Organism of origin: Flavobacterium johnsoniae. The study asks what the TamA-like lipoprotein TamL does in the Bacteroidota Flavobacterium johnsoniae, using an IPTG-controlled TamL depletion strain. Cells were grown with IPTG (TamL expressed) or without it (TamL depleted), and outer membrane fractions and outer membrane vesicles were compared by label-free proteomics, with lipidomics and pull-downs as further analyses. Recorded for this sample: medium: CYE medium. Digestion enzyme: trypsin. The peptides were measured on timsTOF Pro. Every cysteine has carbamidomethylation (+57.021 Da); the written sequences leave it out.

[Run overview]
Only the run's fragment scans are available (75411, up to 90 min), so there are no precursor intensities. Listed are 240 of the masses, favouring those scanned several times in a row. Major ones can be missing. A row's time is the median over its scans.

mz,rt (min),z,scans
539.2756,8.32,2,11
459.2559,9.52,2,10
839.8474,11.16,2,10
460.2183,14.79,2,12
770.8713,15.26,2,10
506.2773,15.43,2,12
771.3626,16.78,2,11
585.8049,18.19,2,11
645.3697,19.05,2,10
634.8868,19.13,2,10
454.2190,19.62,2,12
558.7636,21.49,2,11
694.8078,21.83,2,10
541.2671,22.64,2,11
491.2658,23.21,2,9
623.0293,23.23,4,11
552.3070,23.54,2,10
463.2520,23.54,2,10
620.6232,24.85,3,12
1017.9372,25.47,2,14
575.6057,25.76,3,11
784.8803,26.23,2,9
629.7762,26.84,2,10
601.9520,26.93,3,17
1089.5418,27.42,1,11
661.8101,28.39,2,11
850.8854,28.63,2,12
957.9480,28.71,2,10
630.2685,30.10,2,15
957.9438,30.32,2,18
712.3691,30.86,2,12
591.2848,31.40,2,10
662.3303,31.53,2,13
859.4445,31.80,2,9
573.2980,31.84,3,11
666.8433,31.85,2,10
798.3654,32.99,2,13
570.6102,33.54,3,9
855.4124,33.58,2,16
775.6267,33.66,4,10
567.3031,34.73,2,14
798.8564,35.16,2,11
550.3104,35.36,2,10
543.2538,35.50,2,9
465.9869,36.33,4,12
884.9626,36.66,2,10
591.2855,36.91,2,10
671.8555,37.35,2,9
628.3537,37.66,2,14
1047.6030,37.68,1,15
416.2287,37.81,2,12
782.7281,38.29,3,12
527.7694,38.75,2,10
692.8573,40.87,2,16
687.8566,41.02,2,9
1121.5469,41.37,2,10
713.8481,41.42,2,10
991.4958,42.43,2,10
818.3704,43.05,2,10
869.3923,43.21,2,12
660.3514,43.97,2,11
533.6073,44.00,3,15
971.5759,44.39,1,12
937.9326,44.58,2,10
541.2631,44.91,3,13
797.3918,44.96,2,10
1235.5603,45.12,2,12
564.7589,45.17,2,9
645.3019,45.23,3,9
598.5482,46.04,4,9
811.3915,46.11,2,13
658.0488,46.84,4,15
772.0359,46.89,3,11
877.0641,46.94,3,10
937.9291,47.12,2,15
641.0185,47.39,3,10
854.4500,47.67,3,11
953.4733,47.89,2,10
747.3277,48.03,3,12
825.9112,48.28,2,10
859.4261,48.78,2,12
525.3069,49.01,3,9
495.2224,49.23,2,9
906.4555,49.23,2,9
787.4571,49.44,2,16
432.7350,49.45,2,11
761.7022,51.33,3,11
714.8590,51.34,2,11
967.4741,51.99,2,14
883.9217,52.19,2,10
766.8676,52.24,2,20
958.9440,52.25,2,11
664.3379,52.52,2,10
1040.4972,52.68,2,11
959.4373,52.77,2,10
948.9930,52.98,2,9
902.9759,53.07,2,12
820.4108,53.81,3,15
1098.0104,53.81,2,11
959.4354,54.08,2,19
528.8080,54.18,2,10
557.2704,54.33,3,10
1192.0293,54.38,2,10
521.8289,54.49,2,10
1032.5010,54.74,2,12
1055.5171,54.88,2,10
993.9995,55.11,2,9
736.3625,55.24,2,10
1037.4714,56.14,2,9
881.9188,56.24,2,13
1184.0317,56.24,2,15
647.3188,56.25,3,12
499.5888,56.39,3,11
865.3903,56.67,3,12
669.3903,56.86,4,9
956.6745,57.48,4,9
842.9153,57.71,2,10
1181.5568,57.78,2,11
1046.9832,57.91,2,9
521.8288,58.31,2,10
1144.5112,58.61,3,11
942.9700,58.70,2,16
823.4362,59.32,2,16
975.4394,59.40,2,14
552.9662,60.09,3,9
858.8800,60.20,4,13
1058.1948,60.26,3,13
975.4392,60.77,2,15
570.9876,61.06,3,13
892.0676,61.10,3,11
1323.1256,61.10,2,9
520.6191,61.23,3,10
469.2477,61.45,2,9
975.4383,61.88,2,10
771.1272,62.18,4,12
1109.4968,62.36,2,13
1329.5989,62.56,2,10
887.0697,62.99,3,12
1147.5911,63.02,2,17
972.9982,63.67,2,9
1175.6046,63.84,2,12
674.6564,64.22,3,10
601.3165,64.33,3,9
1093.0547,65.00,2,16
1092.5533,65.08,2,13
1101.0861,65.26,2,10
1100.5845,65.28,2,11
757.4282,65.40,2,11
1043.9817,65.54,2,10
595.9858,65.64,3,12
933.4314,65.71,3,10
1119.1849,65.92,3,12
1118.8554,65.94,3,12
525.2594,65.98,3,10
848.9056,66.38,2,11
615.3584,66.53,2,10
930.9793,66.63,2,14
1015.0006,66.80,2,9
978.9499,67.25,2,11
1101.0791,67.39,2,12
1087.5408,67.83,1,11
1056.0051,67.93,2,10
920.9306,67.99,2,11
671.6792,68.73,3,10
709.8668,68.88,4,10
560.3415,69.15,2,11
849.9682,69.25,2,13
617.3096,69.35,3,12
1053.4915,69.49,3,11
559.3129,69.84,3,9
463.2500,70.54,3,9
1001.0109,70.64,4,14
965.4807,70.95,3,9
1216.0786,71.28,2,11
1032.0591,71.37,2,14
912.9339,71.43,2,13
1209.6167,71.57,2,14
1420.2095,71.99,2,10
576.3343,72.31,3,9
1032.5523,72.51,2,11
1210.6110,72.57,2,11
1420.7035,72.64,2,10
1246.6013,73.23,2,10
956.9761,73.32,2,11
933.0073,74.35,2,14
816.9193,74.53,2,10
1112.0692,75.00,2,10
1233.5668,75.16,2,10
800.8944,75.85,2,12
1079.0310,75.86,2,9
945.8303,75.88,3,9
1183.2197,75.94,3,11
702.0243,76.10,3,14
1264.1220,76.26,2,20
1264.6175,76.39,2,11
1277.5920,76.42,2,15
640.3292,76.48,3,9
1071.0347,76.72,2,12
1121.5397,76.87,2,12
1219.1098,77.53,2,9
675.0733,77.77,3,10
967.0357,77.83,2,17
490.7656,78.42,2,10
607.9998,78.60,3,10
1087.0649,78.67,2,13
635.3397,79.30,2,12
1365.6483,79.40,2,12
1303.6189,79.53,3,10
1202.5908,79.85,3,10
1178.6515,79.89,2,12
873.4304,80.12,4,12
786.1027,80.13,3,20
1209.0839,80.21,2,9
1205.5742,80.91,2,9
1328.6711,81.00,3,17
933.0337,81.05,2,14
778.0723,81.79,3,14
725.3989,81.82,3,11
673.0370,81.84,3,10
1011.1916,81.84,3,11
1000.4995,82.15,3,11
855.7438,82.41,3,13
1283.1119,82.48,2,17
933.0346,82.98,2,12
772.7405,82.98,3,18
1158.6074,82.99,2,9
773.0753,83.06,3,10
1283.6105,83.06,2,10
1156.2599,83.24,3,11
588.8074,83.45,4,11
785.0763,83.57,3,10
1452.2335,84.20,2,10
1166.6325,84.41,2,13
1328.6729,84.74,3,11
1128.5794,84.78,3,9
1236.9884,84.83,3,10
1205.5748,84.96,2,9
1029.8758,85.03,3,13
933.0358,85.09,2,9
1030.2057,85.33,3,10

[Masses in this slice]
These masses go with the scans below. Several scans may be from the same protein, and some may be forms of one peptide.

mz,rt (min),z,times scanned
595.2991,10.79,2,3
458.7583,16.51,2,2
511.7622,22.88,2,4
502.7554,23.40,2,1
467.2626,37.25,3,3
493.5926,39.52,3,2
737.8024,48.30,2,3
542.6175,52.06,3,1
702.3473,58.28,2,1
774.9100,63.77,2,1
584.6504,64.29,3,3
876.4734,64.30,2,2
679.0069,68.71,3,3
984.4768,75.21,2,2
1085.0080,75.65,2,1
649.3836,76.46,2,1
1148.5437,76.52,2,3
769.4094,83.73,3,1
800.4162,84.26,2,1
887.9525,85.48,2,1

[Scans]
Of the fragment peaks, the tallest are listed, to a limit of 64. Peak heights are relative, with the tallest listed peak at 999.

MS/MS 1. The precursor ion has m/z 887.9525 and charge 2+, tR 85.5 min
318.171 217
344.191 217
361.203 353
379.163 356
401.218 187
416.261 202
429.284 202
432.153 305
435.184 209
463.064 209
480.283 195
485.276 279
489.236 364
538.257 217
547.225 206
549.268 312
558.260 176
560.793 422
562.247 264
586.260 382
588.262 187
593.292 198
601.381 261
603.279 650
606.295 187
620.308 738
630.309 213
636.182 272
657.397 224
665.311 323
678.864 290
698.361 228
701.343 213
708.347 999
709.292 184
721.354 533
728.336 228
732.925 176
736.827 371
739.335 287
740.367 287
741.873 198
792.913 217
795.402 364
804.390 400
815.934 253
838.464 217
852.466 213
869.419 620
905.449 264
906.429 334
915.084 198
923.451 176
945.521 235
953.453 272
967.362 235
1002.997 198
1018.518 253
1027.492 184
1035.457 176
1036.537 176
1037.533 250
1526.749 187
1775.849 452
Identified fragments: y3 +QLT (361.20), b5 (562.25), b8 +LFT (923.45), b9 +I (1036.54), y5-H2O (620.31), y6-H2O (721.35), b7-H2O (804.39), b8-H2O (905.45), b9-H2O (1018.52)
Rank 1: LGFEDLFTITNYQLT, probability 90%
From: GCN5-related N-acetyltransferase (Fjoh_4304, A5FBV7)

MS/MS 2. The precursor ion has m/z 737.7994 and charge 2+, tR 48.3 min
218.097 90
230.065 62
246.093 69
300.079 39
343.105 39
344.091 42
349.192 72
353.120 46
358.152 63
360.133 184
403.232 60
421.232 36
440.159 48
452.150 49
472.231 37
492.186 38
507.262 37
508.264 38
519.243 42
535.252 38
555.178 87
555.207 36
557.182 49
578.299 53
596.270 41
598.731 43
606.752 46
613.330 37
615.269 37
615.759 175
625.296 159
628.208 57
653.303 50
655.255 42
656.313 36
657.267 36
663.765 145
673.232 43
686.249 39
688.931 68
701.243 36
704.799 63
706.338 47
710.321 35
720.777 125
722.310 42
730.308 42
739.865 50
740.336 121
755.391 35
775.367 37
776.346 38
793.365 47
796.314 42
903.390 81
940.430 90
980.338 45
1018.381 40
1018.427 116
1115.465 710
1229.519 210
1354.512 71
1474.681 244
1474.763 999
Identified fragments: y3 +MAK (349.19), y5 +FE (625.30), y6 +D (740.34), y7 +Y (903.39), y8 +D (1018.43), y9 +P (1115.47), y10 +N (1229.52), y10^2 (615.27), b2 +MN (246.09), b3 +N (360.13), y6-H2O (722.31), y10-NH3^2 (606.75), y11-NH3^2 (663.77), b3-NH3 (343.11), b4-NH3 (440.16), b5-NH3 (555.18), b8-NH3 (980.34), a2 (218.10), int(YDFE) (555.21)
Rank 1: MNNPDYDFEMAK, probability 99%
From: Transcriptional regulator, MarR family with acetyltransferase activity (SAMN05444388_10775, A0A1M5QMD6)

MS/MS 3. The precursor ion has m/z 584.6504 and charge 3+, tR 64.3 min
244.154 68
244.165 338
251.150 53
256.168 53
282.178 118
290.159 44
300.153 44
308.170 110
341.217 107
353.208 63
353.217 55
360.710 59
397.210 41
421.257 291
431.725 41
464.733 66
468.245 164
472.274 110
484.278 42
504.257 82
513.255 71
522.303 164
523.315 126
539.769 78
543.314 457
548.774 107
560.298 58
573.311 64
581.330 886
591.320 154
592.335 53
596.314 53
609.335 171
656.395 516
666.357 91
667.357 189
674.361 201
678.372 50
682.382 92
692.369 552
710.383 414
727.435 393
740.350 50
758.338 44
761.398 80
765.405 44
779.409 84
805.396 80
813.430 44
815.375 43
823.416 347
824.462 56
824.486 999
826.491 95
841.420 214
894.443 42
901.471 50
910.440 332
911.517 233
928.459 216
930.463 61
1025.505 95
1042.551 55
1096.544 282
Identified fragments: y2 +PK (244.17), y4 +LD (472.27), y5 +A (543.31), y6 +I (656.40), y7 +A (727.44), y8 +P (824.49), y9 +S (911.52), y10 +M (1042.55), y13^2 +TST (666.36), b3 +GIH (308.17), b4 +L (421.26), b5 +T (522.30), b6 +S (609.34), b7 +T (710.38), b8 +M (841.42), b9 +S (928.46), b9^2 (464.73), b10 +P (1025.51), b10^2 (513.26), b11 +A (1096.54), b11^2 (548.77), b3-H2O (290.16), b6-H2O (591.32), b7-H2O (692.37), b8-H2O (823.42), b9-H2O (910.44), b10-H2O^2 (504.26), b11-H2O^2 (539.77), b12-H2O^2 (596.31), a8 (813.43), int(IH) (251.15), int(AIA) (256.17), int(ALD) (300.15), int(PAIA) (353.22), int(ALDP) (397.21), int(PAIALD) (581.33)
Rank 1: GIHLTSTMSPAIALDPK, probability 99%
From: Large ribosomal subunit protein uL1 (rplA, A5FIJ0)

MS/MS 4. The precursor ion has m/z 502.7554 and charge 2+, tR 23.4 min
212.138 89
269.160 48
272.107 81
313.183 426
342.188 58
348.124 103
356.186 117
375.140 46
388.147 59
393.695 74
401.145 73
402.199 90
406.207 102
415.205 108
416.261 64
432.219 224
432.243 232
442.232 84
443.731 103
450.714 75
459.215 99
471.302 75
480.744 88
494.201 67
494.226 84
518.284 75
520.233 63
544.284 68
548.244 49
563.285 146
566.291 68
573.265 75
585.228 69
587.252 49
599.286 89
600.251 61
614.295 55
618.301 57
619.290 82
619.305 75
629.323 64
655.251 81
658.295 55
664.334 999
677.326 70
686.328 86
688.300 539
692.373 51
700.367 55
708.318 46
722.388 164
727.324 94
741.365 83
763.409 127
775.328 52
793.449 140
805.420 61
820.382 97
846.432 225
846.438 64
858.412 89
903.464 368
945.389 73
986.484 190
Identified fragments: y4 (432.24), y5 +M (563.29), y6 +T (664.33), y7 +V (763.41), y8 +T(-18.01) (846.44), y9 +G (903.46), b5 (442.23), b6 +M (573.27), b7 +D (688.30), b9 +VA (858.41), y8-NH3^2 (415.21), int(TMD) (348.12)
Rank 1: TGT(-18.01)VTMDVAK, probability 85% or none of these, probability 15%
From: Large ribosomal subunit protein uL1 (rplA, A5FIJ0)

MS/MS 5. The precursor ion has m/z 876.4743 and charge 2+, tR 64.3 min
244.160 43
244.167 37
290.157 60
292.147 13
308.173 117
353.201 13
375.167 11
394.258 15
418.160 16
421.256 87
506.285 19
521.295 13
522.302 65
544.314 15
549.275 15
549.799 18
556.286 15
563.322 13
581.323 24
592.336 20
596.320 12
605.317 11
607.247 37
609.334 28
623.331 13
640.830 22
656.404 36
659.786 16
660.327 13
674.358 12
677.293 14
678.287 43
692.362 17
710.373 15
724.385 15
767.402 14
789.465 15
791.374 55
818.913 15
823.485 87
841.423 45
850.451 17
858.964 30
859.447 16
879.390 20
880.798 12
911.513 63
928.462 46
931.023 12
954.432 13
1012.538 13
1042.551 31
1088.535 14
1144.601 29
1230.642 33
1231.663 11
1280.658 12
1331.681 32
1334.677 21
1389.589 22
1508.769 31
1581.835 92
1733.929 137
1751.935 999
Same neutral mass as scan 3, at another charge and at about the same time. The peaks in common include that scan's b6, b7, b8, b9, y2, y6, y9 and y10.
Identified fragments: y2 +PK (244.17), y6 (656.40), y9 +SPA (911.51), y10 +M (1042.55), y12 +ST (1230.64), y13 +T (1331.68), y15 +HL (1581.84), b3 +GIH (308.17), b4 +L (421.26), b5 +T (522.30), b6 +S (609.33), b7 +T (710.37), b8 +M (841.42), b9 +S (928.46), b12^2 +PAI (605.32), b13 +A (1280.66), b13^2 (640.83), b15 +LD (1508.77), b3-H2O (290.16), b7-H2O (692.36), b12-H2O^2 (596.32), p (1751.94), int(PAIALD) (581.32)
Rank 1: GIHLTSTMSPAIALDPK, probability 99%
From: Large ribosomal subunit protein uL1 (rplA, A5FIJ0)

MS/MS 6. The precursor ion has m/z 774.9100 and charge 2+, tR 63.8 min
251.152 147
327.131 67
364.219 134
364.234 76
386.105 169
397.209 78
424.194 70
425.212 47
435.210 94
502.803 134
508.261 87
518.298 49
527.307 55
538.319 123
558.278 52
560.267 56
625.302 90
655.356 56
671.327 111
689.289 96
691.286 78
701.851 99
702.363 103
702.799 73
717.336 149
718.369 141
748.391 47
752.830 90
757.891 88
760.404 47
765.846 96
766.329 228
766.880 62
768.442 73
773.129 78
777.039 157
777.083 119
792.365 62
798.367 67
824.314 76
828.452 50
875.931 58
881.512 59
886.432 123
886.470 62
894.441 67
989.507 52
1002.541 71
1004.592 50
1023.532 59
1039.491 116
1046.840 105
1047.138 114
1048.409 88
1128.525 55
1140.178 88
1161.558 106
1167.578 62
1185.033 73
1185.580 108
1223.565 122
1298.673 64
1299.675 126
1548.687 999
Identified fragments: y9 (1185.58), y10 +L (1298.67), y11^2 +H (718.37), b2 +LH (251.15), b3 +L (364.23), b4 +Y (527.31), b5 +Q (655.36), b6 +I (768.44), b7 +L (881.51), y9-H2O (1167.58)
Rank 1: LHLYQILSNEYR, probability 90%
From: UDP-N-acetylmuramyl pentapeptide phosphotransferase/UDP-N-acetylglucosamine-1-phosphate transferase (Fjoh_0336, A5FN51)

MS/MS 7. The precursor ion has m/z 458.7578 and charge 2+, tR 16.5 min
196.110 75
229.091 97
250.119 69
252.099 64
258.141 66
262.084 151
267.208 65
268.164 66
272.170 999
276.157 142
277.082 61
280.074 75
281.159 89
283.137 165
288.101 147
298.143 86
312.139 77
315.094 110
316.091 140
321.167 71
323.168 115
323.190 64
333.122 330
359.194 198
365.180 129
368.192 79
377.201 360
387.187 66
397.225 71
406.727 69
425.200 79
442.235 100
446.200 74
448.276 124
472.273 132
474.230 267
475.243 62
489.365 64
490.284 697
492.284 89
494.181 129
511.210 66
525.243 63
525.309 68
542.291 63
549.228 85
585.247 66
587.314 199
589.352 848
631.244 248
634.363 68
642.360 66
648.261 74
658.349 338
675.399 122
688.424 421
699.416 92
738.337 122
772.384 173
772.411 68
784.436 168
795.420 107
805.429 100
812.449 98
Identified fragments: y2 +EK (276.16), y3 +T (377.20), y4 +L (490.28), y5 +V (589.35), y6 +V (688.42), b2 +NN (229.09), y2-H2O (258.14), y3-H2O (359.19), y4-H2O (472.27)
Rank 1: NNVVLTEK, probability 99%
From: Transcriptional regulator, MarR family with acetyltransferase activity (SAMN05444388_10775, A0A1M5QMD6)

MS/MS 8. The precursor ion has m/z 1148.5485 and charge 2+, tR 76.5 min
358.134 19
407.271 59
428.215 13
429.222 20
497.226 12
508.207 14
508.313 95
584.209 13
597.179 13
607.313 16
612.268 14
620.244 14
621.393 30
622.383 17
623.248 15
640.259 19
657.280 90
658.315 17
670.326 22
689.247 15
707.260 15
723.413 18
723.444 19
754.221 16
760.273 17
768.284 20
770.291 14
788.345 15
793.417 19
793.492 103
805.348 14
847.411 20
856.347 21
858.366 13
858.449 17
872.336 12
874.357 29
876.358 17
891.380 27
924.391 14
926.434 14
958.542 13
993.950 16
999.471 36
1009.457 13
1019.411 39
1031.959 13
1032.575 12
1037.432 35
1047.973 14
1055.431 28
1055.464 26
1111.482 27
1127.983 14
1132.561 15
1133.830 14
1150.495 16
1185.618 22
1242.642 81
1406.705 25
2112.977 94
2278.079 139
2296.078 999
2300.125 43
Identified fragments: no ion series assigned
Rank 1: no reliable match
A peptide near this m/z would explain some peaks: AINENDFSYGGNGYATLTLFK [z=2] - b4 (428.22), y4 (508.31), y5 (621.39), b6 (657.28), b8 (891.38)

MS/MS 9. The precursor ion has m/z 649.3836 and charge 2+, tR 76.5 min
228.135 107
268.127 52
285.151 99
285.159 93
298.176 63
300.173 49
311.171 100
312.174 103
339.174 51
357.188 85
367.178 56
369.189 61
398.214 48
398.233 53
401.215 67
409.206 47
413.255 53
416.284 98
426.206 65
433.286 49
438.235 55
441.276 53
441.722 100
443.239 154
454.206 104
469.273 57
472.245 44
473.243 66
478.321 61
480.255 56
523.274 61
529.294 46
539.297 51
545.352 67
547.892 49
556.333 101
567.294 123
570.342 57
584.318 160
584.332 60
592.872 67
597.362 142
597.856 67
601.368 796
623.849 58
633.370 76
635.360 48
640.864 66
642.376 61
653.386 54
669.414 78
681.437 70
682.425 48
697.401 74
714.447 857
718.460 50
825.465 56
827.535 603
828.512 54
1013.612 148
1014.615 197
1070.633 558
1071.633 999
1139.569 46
Identified fragments: y4 (416.28), y6 +GQ (601.37), y7 +L (714.45), y8 +L (827.54), y9 +W (1013.61), y10 +G (1070.63), b2 +NI (228.14), b3 +G (285.16), b5 +WL (584.32), b6 +L (697.40), y6-NH3 (584.33), b3-NH3 (268.13), b4-NH3 (454.21), b5-NH3 (567.29), p-NH3^2 (640.86), int(WL) (300.17), int(WLL) (413.26)
Rank 1: NIGWLLGQGIVK, probability 99%
From: Transcriptional regulator, MarR family with acetyltransferase activity (SAMN05444388_10775, A0A1M5QMD6)

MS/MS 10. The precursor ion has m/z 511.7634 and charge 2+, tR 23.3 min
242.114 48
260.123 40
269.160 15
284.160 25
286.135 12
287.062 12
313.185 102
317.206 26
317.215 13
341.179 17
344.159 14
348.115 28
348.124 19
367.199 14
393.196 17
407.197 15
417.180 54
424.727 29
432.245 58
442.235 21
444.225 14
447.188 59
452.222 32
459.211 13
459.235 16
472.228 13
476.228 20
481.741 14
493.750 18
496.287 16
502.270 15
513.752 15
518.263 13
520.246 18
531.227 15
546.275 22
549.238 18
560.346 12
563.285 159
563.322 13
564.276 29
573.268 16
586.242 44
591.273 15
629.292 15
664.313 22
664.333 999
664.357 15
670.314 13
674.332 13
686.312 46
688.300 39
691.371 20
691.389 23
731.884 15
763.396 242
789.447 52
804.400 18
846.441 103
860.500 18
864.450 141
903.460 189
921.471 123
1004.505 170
Against scan 4, this peptide measures about 18.02 Da heavier. Recurring here: that scan's y4, y5, y6 and y7. Shifted by that mass: scan 4's y8 to 864.45, y9 to 921.47.
Identified fragments: y3 +VAK (317.22), y4 +D (432.25), y5 +M (563.29), y6 +T (664.33), y7 +V (763.40), y8 +T (864.45), y9 +G (921.47), b3 +TGT (260.12), y8-H2O (846.44), y9-H2O (903.46), b3-H2O (242.11), b4-H2O (341.18), b6-H2O (573.27), b7-H2O (688.30), int(TMD) (348.12), int(MDVA) (417.18), int(VTMD) (447.19)
Rank 1: TGTVTMDVAK, probability 99%
From: Large ribosomal subunit protein uL1 (rplA, A5FIJ0)

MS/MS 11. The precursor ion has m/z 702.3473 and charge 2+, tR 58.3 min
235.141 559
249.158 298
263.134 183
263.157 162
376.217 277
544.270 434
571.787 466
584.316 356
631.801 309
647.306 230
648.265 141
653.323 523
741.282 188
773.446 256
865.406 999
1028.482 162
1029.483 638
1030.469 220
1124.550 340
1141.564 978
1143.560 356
Identified fragments: y4 (544.27), y7 +YTG (865.41), y8 +Y (1028.48), y9 +L (1141.56), b3 +VYL (376.22), y9-NH3 (1124.55), a2 (235.14)
Rank 1: VYLYYTGYYAK, probability 90%
From: RagB/SusD domain protein (Fjoh_0781, A5FLV9)

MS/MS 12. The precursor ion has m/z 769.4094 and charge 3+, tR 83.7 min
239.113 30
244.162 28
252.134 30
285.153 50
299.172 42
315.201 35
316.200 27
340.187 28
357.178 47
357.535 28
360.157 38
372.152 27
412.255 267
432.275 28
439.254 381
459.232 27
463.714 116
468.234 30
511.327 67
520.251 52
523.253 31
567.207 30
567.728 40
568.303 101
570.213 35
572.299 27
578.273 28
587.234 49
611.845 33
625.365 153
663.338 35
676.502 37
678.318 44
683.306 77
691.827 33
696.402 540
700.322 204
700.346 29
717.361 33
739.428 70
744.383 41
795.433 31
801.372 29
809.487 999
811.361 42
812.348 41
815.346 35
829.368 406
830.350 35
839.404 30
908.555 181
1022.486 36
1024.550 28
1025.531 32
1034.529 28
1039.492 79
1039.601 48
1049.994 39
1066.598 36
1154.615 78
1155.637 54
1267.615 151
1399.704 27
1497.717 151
Identified fragments: y2 +PK (244.16), y3 +A (315.20), y4 +P (412.26), y5 +V (511.33), y6 +N (625.37), y7 +A (696.40), y8 +I (809.49), y9 +V (908.56), y10 +M (1039.60), y11 +D (1154.62), y14^2 +PLL (739.43), b5 (587.23), b6 +I (700.32), b7 +E (829.37), b9 +PL (1039.49), b11 +LD (1267.62), b13 +MV (1497.72), y7-NH3^2 (340.19), y15-NH3^2 (795.43), b5-NH3 (570.21), b6-NH3 (683.31), b7-H2O (811.36), b7-NH3 (812.35), b9-NH3 (1022.49), a7 (801.37), int(ANV) (285.15), int(IAN) (299.17), int(ENI) (357.18), int(LDM) (360.16), int(PLLD) (439.25)
Rank 1: NQTENIEPLLDMVIANVPAPK, probability 99%
From: Large ribosomal subunit assembly factor BipA (bipA, A0A1M5JGF5)

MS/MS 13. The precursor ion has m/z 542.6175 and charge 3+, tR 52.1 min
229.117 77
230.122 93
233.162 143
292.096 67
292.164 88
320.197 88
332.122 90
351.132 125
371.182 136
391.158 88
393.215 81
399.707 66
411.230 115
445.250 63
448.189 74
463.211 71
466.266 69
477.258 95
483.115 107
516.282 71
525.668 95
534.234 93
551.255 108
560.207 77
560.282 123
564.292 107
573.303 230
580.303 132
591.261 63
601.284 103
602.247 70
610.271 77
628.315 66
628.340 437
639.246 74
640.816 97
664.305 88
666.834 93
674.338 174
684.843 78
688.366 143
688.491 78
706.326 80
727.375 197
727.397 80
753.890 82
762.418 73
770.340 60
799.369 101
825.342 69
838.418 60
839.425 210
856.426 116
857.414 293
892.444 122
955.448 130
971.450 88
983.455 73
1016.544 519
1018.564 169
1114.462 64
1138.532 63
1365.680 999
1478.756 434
Identified fragments: y6 (628.34), y9 +PYK (1016.54), y10^2 +E (573.30), y12 +GY (1365.68), y13 +I (1478.76), y10-H2O^2 (564.29), y12-H2O^2 (674.34), b11-NH3^2 (640.82), a2 (233.16), int(PYKGEI) (688.37)
Rank 1: FIGYEPYKGEIPGR, probability 90%
From: Large ribosomal subunit assembly factor BipA (bipA, A0A1M5JGF5)

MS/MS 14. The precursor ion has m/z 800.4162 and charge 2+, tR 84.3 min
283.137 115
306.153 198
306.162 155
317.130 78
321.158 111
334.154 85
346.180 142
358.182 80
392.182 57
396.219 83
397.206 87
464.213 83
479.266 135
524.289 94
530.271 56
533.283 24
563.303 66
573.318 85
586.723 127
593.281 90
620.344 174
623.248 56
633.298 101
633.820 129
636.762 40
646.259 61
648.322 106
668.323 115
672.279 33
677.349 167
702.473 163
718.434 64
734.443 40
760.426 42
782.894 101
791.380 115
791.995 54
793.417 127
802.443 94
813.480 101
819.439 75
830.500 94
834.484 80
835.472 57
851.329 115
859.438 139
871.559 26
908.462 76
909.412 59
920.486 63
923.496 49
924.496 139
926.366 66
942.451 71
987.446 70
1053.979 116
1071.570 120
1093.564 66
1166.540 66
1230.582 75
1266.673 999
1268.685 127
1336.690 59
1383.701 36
Identified fragments: y6 (760.43), y7 +Y (923.50), y10 +PVF (1266.67), b2 +WF (334.15), b4 +PV (530.27), b5 +F (677.35), a2 (306.16), int(PVFYI) (620.34)
Rank 1: WFPVFYILTEER, probability 90%
From: Transcriptional regulator, MarR family with acetyltransferase activity (SAMN05444388_10775, A0A1M5QMD6)

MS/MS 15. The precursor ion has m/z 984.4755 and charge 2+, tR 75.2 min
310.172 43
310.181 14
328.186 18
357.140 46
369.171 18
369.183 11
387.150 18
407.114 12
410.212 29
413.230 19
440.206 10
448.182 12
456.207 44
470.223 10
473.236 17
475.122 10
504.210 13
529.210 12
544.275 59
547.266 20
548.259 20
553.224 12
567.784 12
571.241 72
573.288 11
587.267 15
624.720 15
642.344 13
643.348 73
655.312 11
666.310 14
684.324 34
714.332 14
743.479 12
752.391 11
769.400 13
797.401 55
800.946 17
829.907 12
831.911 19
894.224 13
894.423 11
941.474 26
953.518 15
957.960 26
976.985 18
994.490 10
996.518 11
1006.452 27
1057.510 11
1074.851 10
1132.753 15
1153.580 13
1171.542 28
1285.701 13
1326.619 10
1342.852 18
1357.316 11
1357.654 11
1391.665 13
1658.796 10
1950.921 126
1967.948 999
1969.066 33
Identified fragments: y2 +YK (310.17), y3 +Y (473.24), y4 +A (544.28), y5 +V (643.35), y8 +NNW (1057.51), y9 +N (1171.54), b4 (357.14), b5 +V (456.21), b6 +D (571.24), b7 +L (684.32), b8 +L (797.40), b15 (1658.80), b6-H2O (553.22), b7-H2O (666.31), b9-NH3 (894.42), p (1967.95), int(VDL) (328.19), int(GDVD) (387.15)
Rank 1: SPGDVDLLNNNWVAYYK, probability 99%
From: RagB/SusD domain protein (Fjoh_0781, A5FLV9)

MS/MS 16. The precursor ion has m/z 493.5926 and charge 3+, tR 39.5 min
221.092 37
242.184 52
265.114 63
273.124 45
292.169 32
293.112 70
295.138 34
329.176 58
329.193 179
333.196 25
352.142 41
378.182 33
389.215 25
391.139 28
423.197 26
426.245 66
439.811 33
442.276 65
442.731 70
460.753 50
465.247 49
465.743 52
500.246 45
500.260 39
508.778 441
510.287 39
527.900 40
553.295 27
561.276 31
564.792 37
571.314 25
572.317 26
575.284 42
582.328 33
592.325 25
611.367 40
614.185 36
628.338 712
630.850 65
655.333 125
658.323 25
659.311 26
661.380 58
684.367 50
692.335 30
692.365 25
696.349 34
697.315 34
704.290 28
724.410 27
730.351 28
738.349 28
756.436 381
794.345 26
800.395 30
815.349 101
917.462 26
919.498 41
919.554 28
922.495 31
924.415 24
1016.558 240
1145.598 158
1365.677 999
Relative to scan 13, the neutral mass is about 147.07 Da lighter. Recurring here: that scan's y6, y9 and y12.
Identified fragments: y3 +PGR (329.19), y4 +I (442.28), y5 +E (571.31), y6 +G (628.34), y7 +K (756.44), y8 +Y (919.50), y9 +P (1016.56), y9^2 (508.78), y10 +E (1145.60), y12 +GY (1365.68), y9-NH3^2 (500.26), y10-NH3^2 (564.79), int(GY) (221.09), int(YE) (293.11), int(PYK) (389.22), int(PYKGE) (575.28)
Rank 1: IGYEPYKGEIPGR, probability 99%
From: Large ribosomal subunit assembly factor BipA (bipA, A0A1M5JGF5)

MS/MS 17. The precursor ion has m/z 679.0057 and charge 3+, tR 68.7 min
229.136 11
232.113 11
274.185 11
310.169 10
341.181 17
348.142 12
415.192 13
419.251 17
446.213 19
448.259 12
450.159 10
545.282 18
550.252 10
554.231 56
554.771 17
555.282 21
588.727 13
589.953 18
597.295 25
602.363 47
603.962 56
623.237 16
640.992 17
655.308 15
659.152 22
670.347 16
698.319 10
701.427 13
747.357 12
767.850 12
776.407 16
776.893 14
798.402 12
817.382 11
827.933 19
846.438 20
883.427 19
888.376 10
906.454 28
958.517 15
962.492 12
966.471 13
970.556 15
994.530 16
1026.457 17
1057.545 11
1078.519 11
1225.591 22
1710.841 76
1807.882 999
Identified fragments: no ion series assigned
Rank 1: unknown

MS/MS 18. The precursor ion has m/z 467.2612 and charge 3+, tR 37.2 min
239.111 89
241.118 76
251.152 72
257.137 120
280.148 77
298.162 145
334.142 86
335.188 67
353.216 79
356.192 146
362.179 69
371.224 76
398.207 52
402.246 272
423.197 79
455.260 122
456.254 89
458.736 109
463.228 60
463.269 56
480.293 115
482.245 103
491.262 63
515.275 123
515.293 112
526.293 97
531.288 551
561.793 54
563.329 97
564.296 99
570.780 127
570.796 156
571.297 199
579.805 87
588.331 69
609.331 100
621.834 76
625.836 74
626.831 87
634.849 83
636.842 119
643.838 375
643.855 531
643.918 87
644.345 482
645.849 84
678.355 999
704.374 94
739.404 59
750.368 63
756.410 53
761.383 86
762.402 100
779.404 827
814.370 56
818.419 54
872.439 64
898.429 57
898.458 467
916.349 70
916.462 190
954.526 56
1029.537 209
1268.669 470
Identified fragments: y4 (402.25), y5 +E (531.29), y6 +F (678.36), y7 +T (779.40), y8 +H (916.46), y8^2 (458.74), y9 +I (1029.54), y9^2 (515.28), y10^2 +E (579.81), y11^2 +K (643.84), b3 +IKE (371.22), y7-H2O (761.38), y8-H2O (898.46), y10-H2O^2 (570.80), y10-NH3^2 (571.30), y11-H2O (1268.67), y11-H2O^2 (634.85), b3-H2O (353.22), b8-NH3^2 (491.26), int(IH) (251.15), int(FEG) (334.14), y11^2 iso1 (644.35)
Rank 1: IKEIHTFEGLGR, probability 50% or IKELHTFEGLGR, probability 50%
From: Large ribosomal subunit assembly factor BipA (bipA, A0A1M5JGF5)

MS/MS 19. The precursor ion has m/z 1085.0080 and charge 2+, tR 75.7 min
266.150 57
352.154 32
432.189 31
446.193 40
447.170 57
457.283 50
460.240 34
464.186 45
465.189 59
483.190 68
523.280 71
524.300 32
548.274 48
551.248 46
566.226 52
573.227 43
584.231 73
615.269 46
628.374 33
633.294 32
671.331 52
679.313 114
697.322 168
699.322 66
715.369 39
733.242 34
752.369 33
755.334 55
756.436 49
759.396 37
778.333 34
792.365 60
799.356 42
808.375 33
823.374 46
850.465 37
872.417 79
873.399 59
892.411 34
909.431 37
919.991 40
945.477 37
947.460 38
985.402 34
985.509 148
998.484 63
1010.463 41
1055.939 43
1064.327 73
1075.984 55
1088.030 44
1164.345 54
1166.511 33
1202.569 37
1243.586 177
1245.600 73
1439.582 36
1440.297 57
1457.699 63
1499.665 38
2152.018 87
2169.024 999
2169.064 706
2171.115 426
Identified fragments: y4 (523.28), y7 +DSF (872.42), y8 +L (985.51), y10 +EE (1243.59), y15^2 (909.43), b3 +TSY (352.15), b4 +M (483.19), b5 +T (584.23), b6 +L (697.32), b13 (1499.67), b4-H2O (465.19), b5-H2O (566.23), b6-H2O (679.31), b10-H2O (1166.51), p-H2O^2 (1075.98)
Rank 1: TSYMTLTQEELDSFNYVK, probability 99%
From: Fjo19 (fjo19, Q8KRN5)

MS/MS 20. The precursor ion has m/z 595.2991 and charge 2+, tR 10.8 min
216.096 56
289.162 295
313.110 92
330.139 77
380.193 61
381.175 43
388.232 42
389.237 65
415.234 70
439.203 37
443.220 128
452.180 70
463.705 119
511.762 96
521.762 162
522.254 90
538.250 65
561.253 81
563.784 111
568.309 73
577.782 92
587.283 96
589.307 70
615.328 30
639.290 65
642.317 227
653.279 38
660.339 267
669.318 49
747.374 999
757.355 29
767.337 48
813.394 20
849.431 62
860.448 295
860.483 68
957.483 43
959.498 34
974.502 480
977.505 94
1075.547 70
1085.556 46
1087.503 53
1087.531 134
Identified fragments: y2 +NR (289.16), y3 +V (388.23), y6 +GNT (660.34), y7 +S (747.37), y8 +I (860.45), y9 +N (974.50), y10 +T (1075.55), b2 +NT (216.10), b3 +N (330.14), b4 +I (443.22), b6 +SG (587.28), y9-NH3 (957.48), b3-NH3 (313.11)
Rank 1: NTNISGNTVNR, probability 99%
From: Uncharacterized protein (SAMN05444388_10654, A0A1M5PTS3)

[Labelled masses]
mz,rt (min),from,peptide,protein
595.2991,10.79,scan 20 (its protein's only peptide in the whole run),NTNISGNTVNR,Uncharacterized protein (A0A1M5PTS3) (rests on one peptide)
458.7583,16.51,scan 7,NNVVLTEK,"Transcriptional regulator, MarR family with acetyltransferase activity (A0A1M5QMD6)"
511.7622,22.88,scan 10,TGTVTMDVAK,rplA
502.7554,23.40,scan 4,TGT(-18.01)VTMDVAK,rplA
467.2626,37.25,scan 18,IKEIHTFEGLGR (I or L uncertain),bipA
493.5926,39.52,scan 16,IGYEPYKGEIPGR,bipA
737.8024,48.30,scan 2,MNNPDYDFEMAK,"Transcriptional regulator, MarR family with acetyltransferase activity (A0A1M5QMD6)"
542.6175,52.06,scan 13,FIGYEPYKGEIPGR,bipA
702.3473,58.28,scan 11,VYLYYTGYYAK,RagB/SusD domain protein (A5FLV9)
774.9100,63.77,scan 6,LHLYQILSNEYR,UDP-N-acetylmuramyl pentapeptide phosphotransferase/UDP-N-acetylglucosamine-1-phosphate transferase (A5FN51)
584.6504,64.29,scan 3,GIHLTSTMSPAIALDPK,rplA
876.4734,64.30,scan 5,GIHLTSTMSPAIALDPK,rplA
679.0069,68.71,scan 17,unassigned,-
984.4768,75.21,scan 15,SPGDVDLLNNNWVAYYK,RagB/SusD domain protein (A5FLV9)
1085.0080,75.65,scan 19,TSYMTLTQEELDSFNYVK,fjo19
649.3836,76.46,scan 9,NIGWLLGQGIVK,"Transcriptional regulator, MarR family with acetyltransferase activity (A0A1M5QMD6)"
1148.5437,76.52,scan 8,unassigned,-
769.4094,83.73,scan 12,NQTENIEPLLDMVIANVPAPK,bipA
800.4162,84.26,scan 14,WFPVFYILTEER,"Transcriptional regulator, MarR family with acetyltransferase activity (A0A1M5QMD6)"
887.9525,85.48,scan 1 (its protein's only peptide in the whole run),LGFEDLFTITNYQLT,GCN5-related N-acetyltransferase (A5FBV7) (rests on one peptide)

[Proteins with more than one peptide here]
- Scans 2, 7, 9 and 14: 4 peptides of Transcriptional regulator, MarR family with acetyltransferase activity (SAMN05444388_10775, A0A1M5QMD6). These scans cover residues 42-53, 95-102, 231-242 and 253-264 of its 294 residues.
- Scans 3, 4, 5 and 10: 2 peptides of Large ribosomal subunit protein uL1 (rplA, A5FIJ0). These scans cover residues 142-151 and 211-227 of its 229 residues.
- Scans 11 and 15: 2 peptides of RagB/SusD domain protein (Fjoh_0781, A5FLV9). These scans cover residues 104-120 and 228-238 of its 531 residues.
- Scans 12, 13, 16 and 18: 4 peptides of Large ribosomal subunit assembly factor BipA (bipA, A0A1M5JGF5). These scans cover residues 177-197, 249-260 and 466-479 of its 598 residues.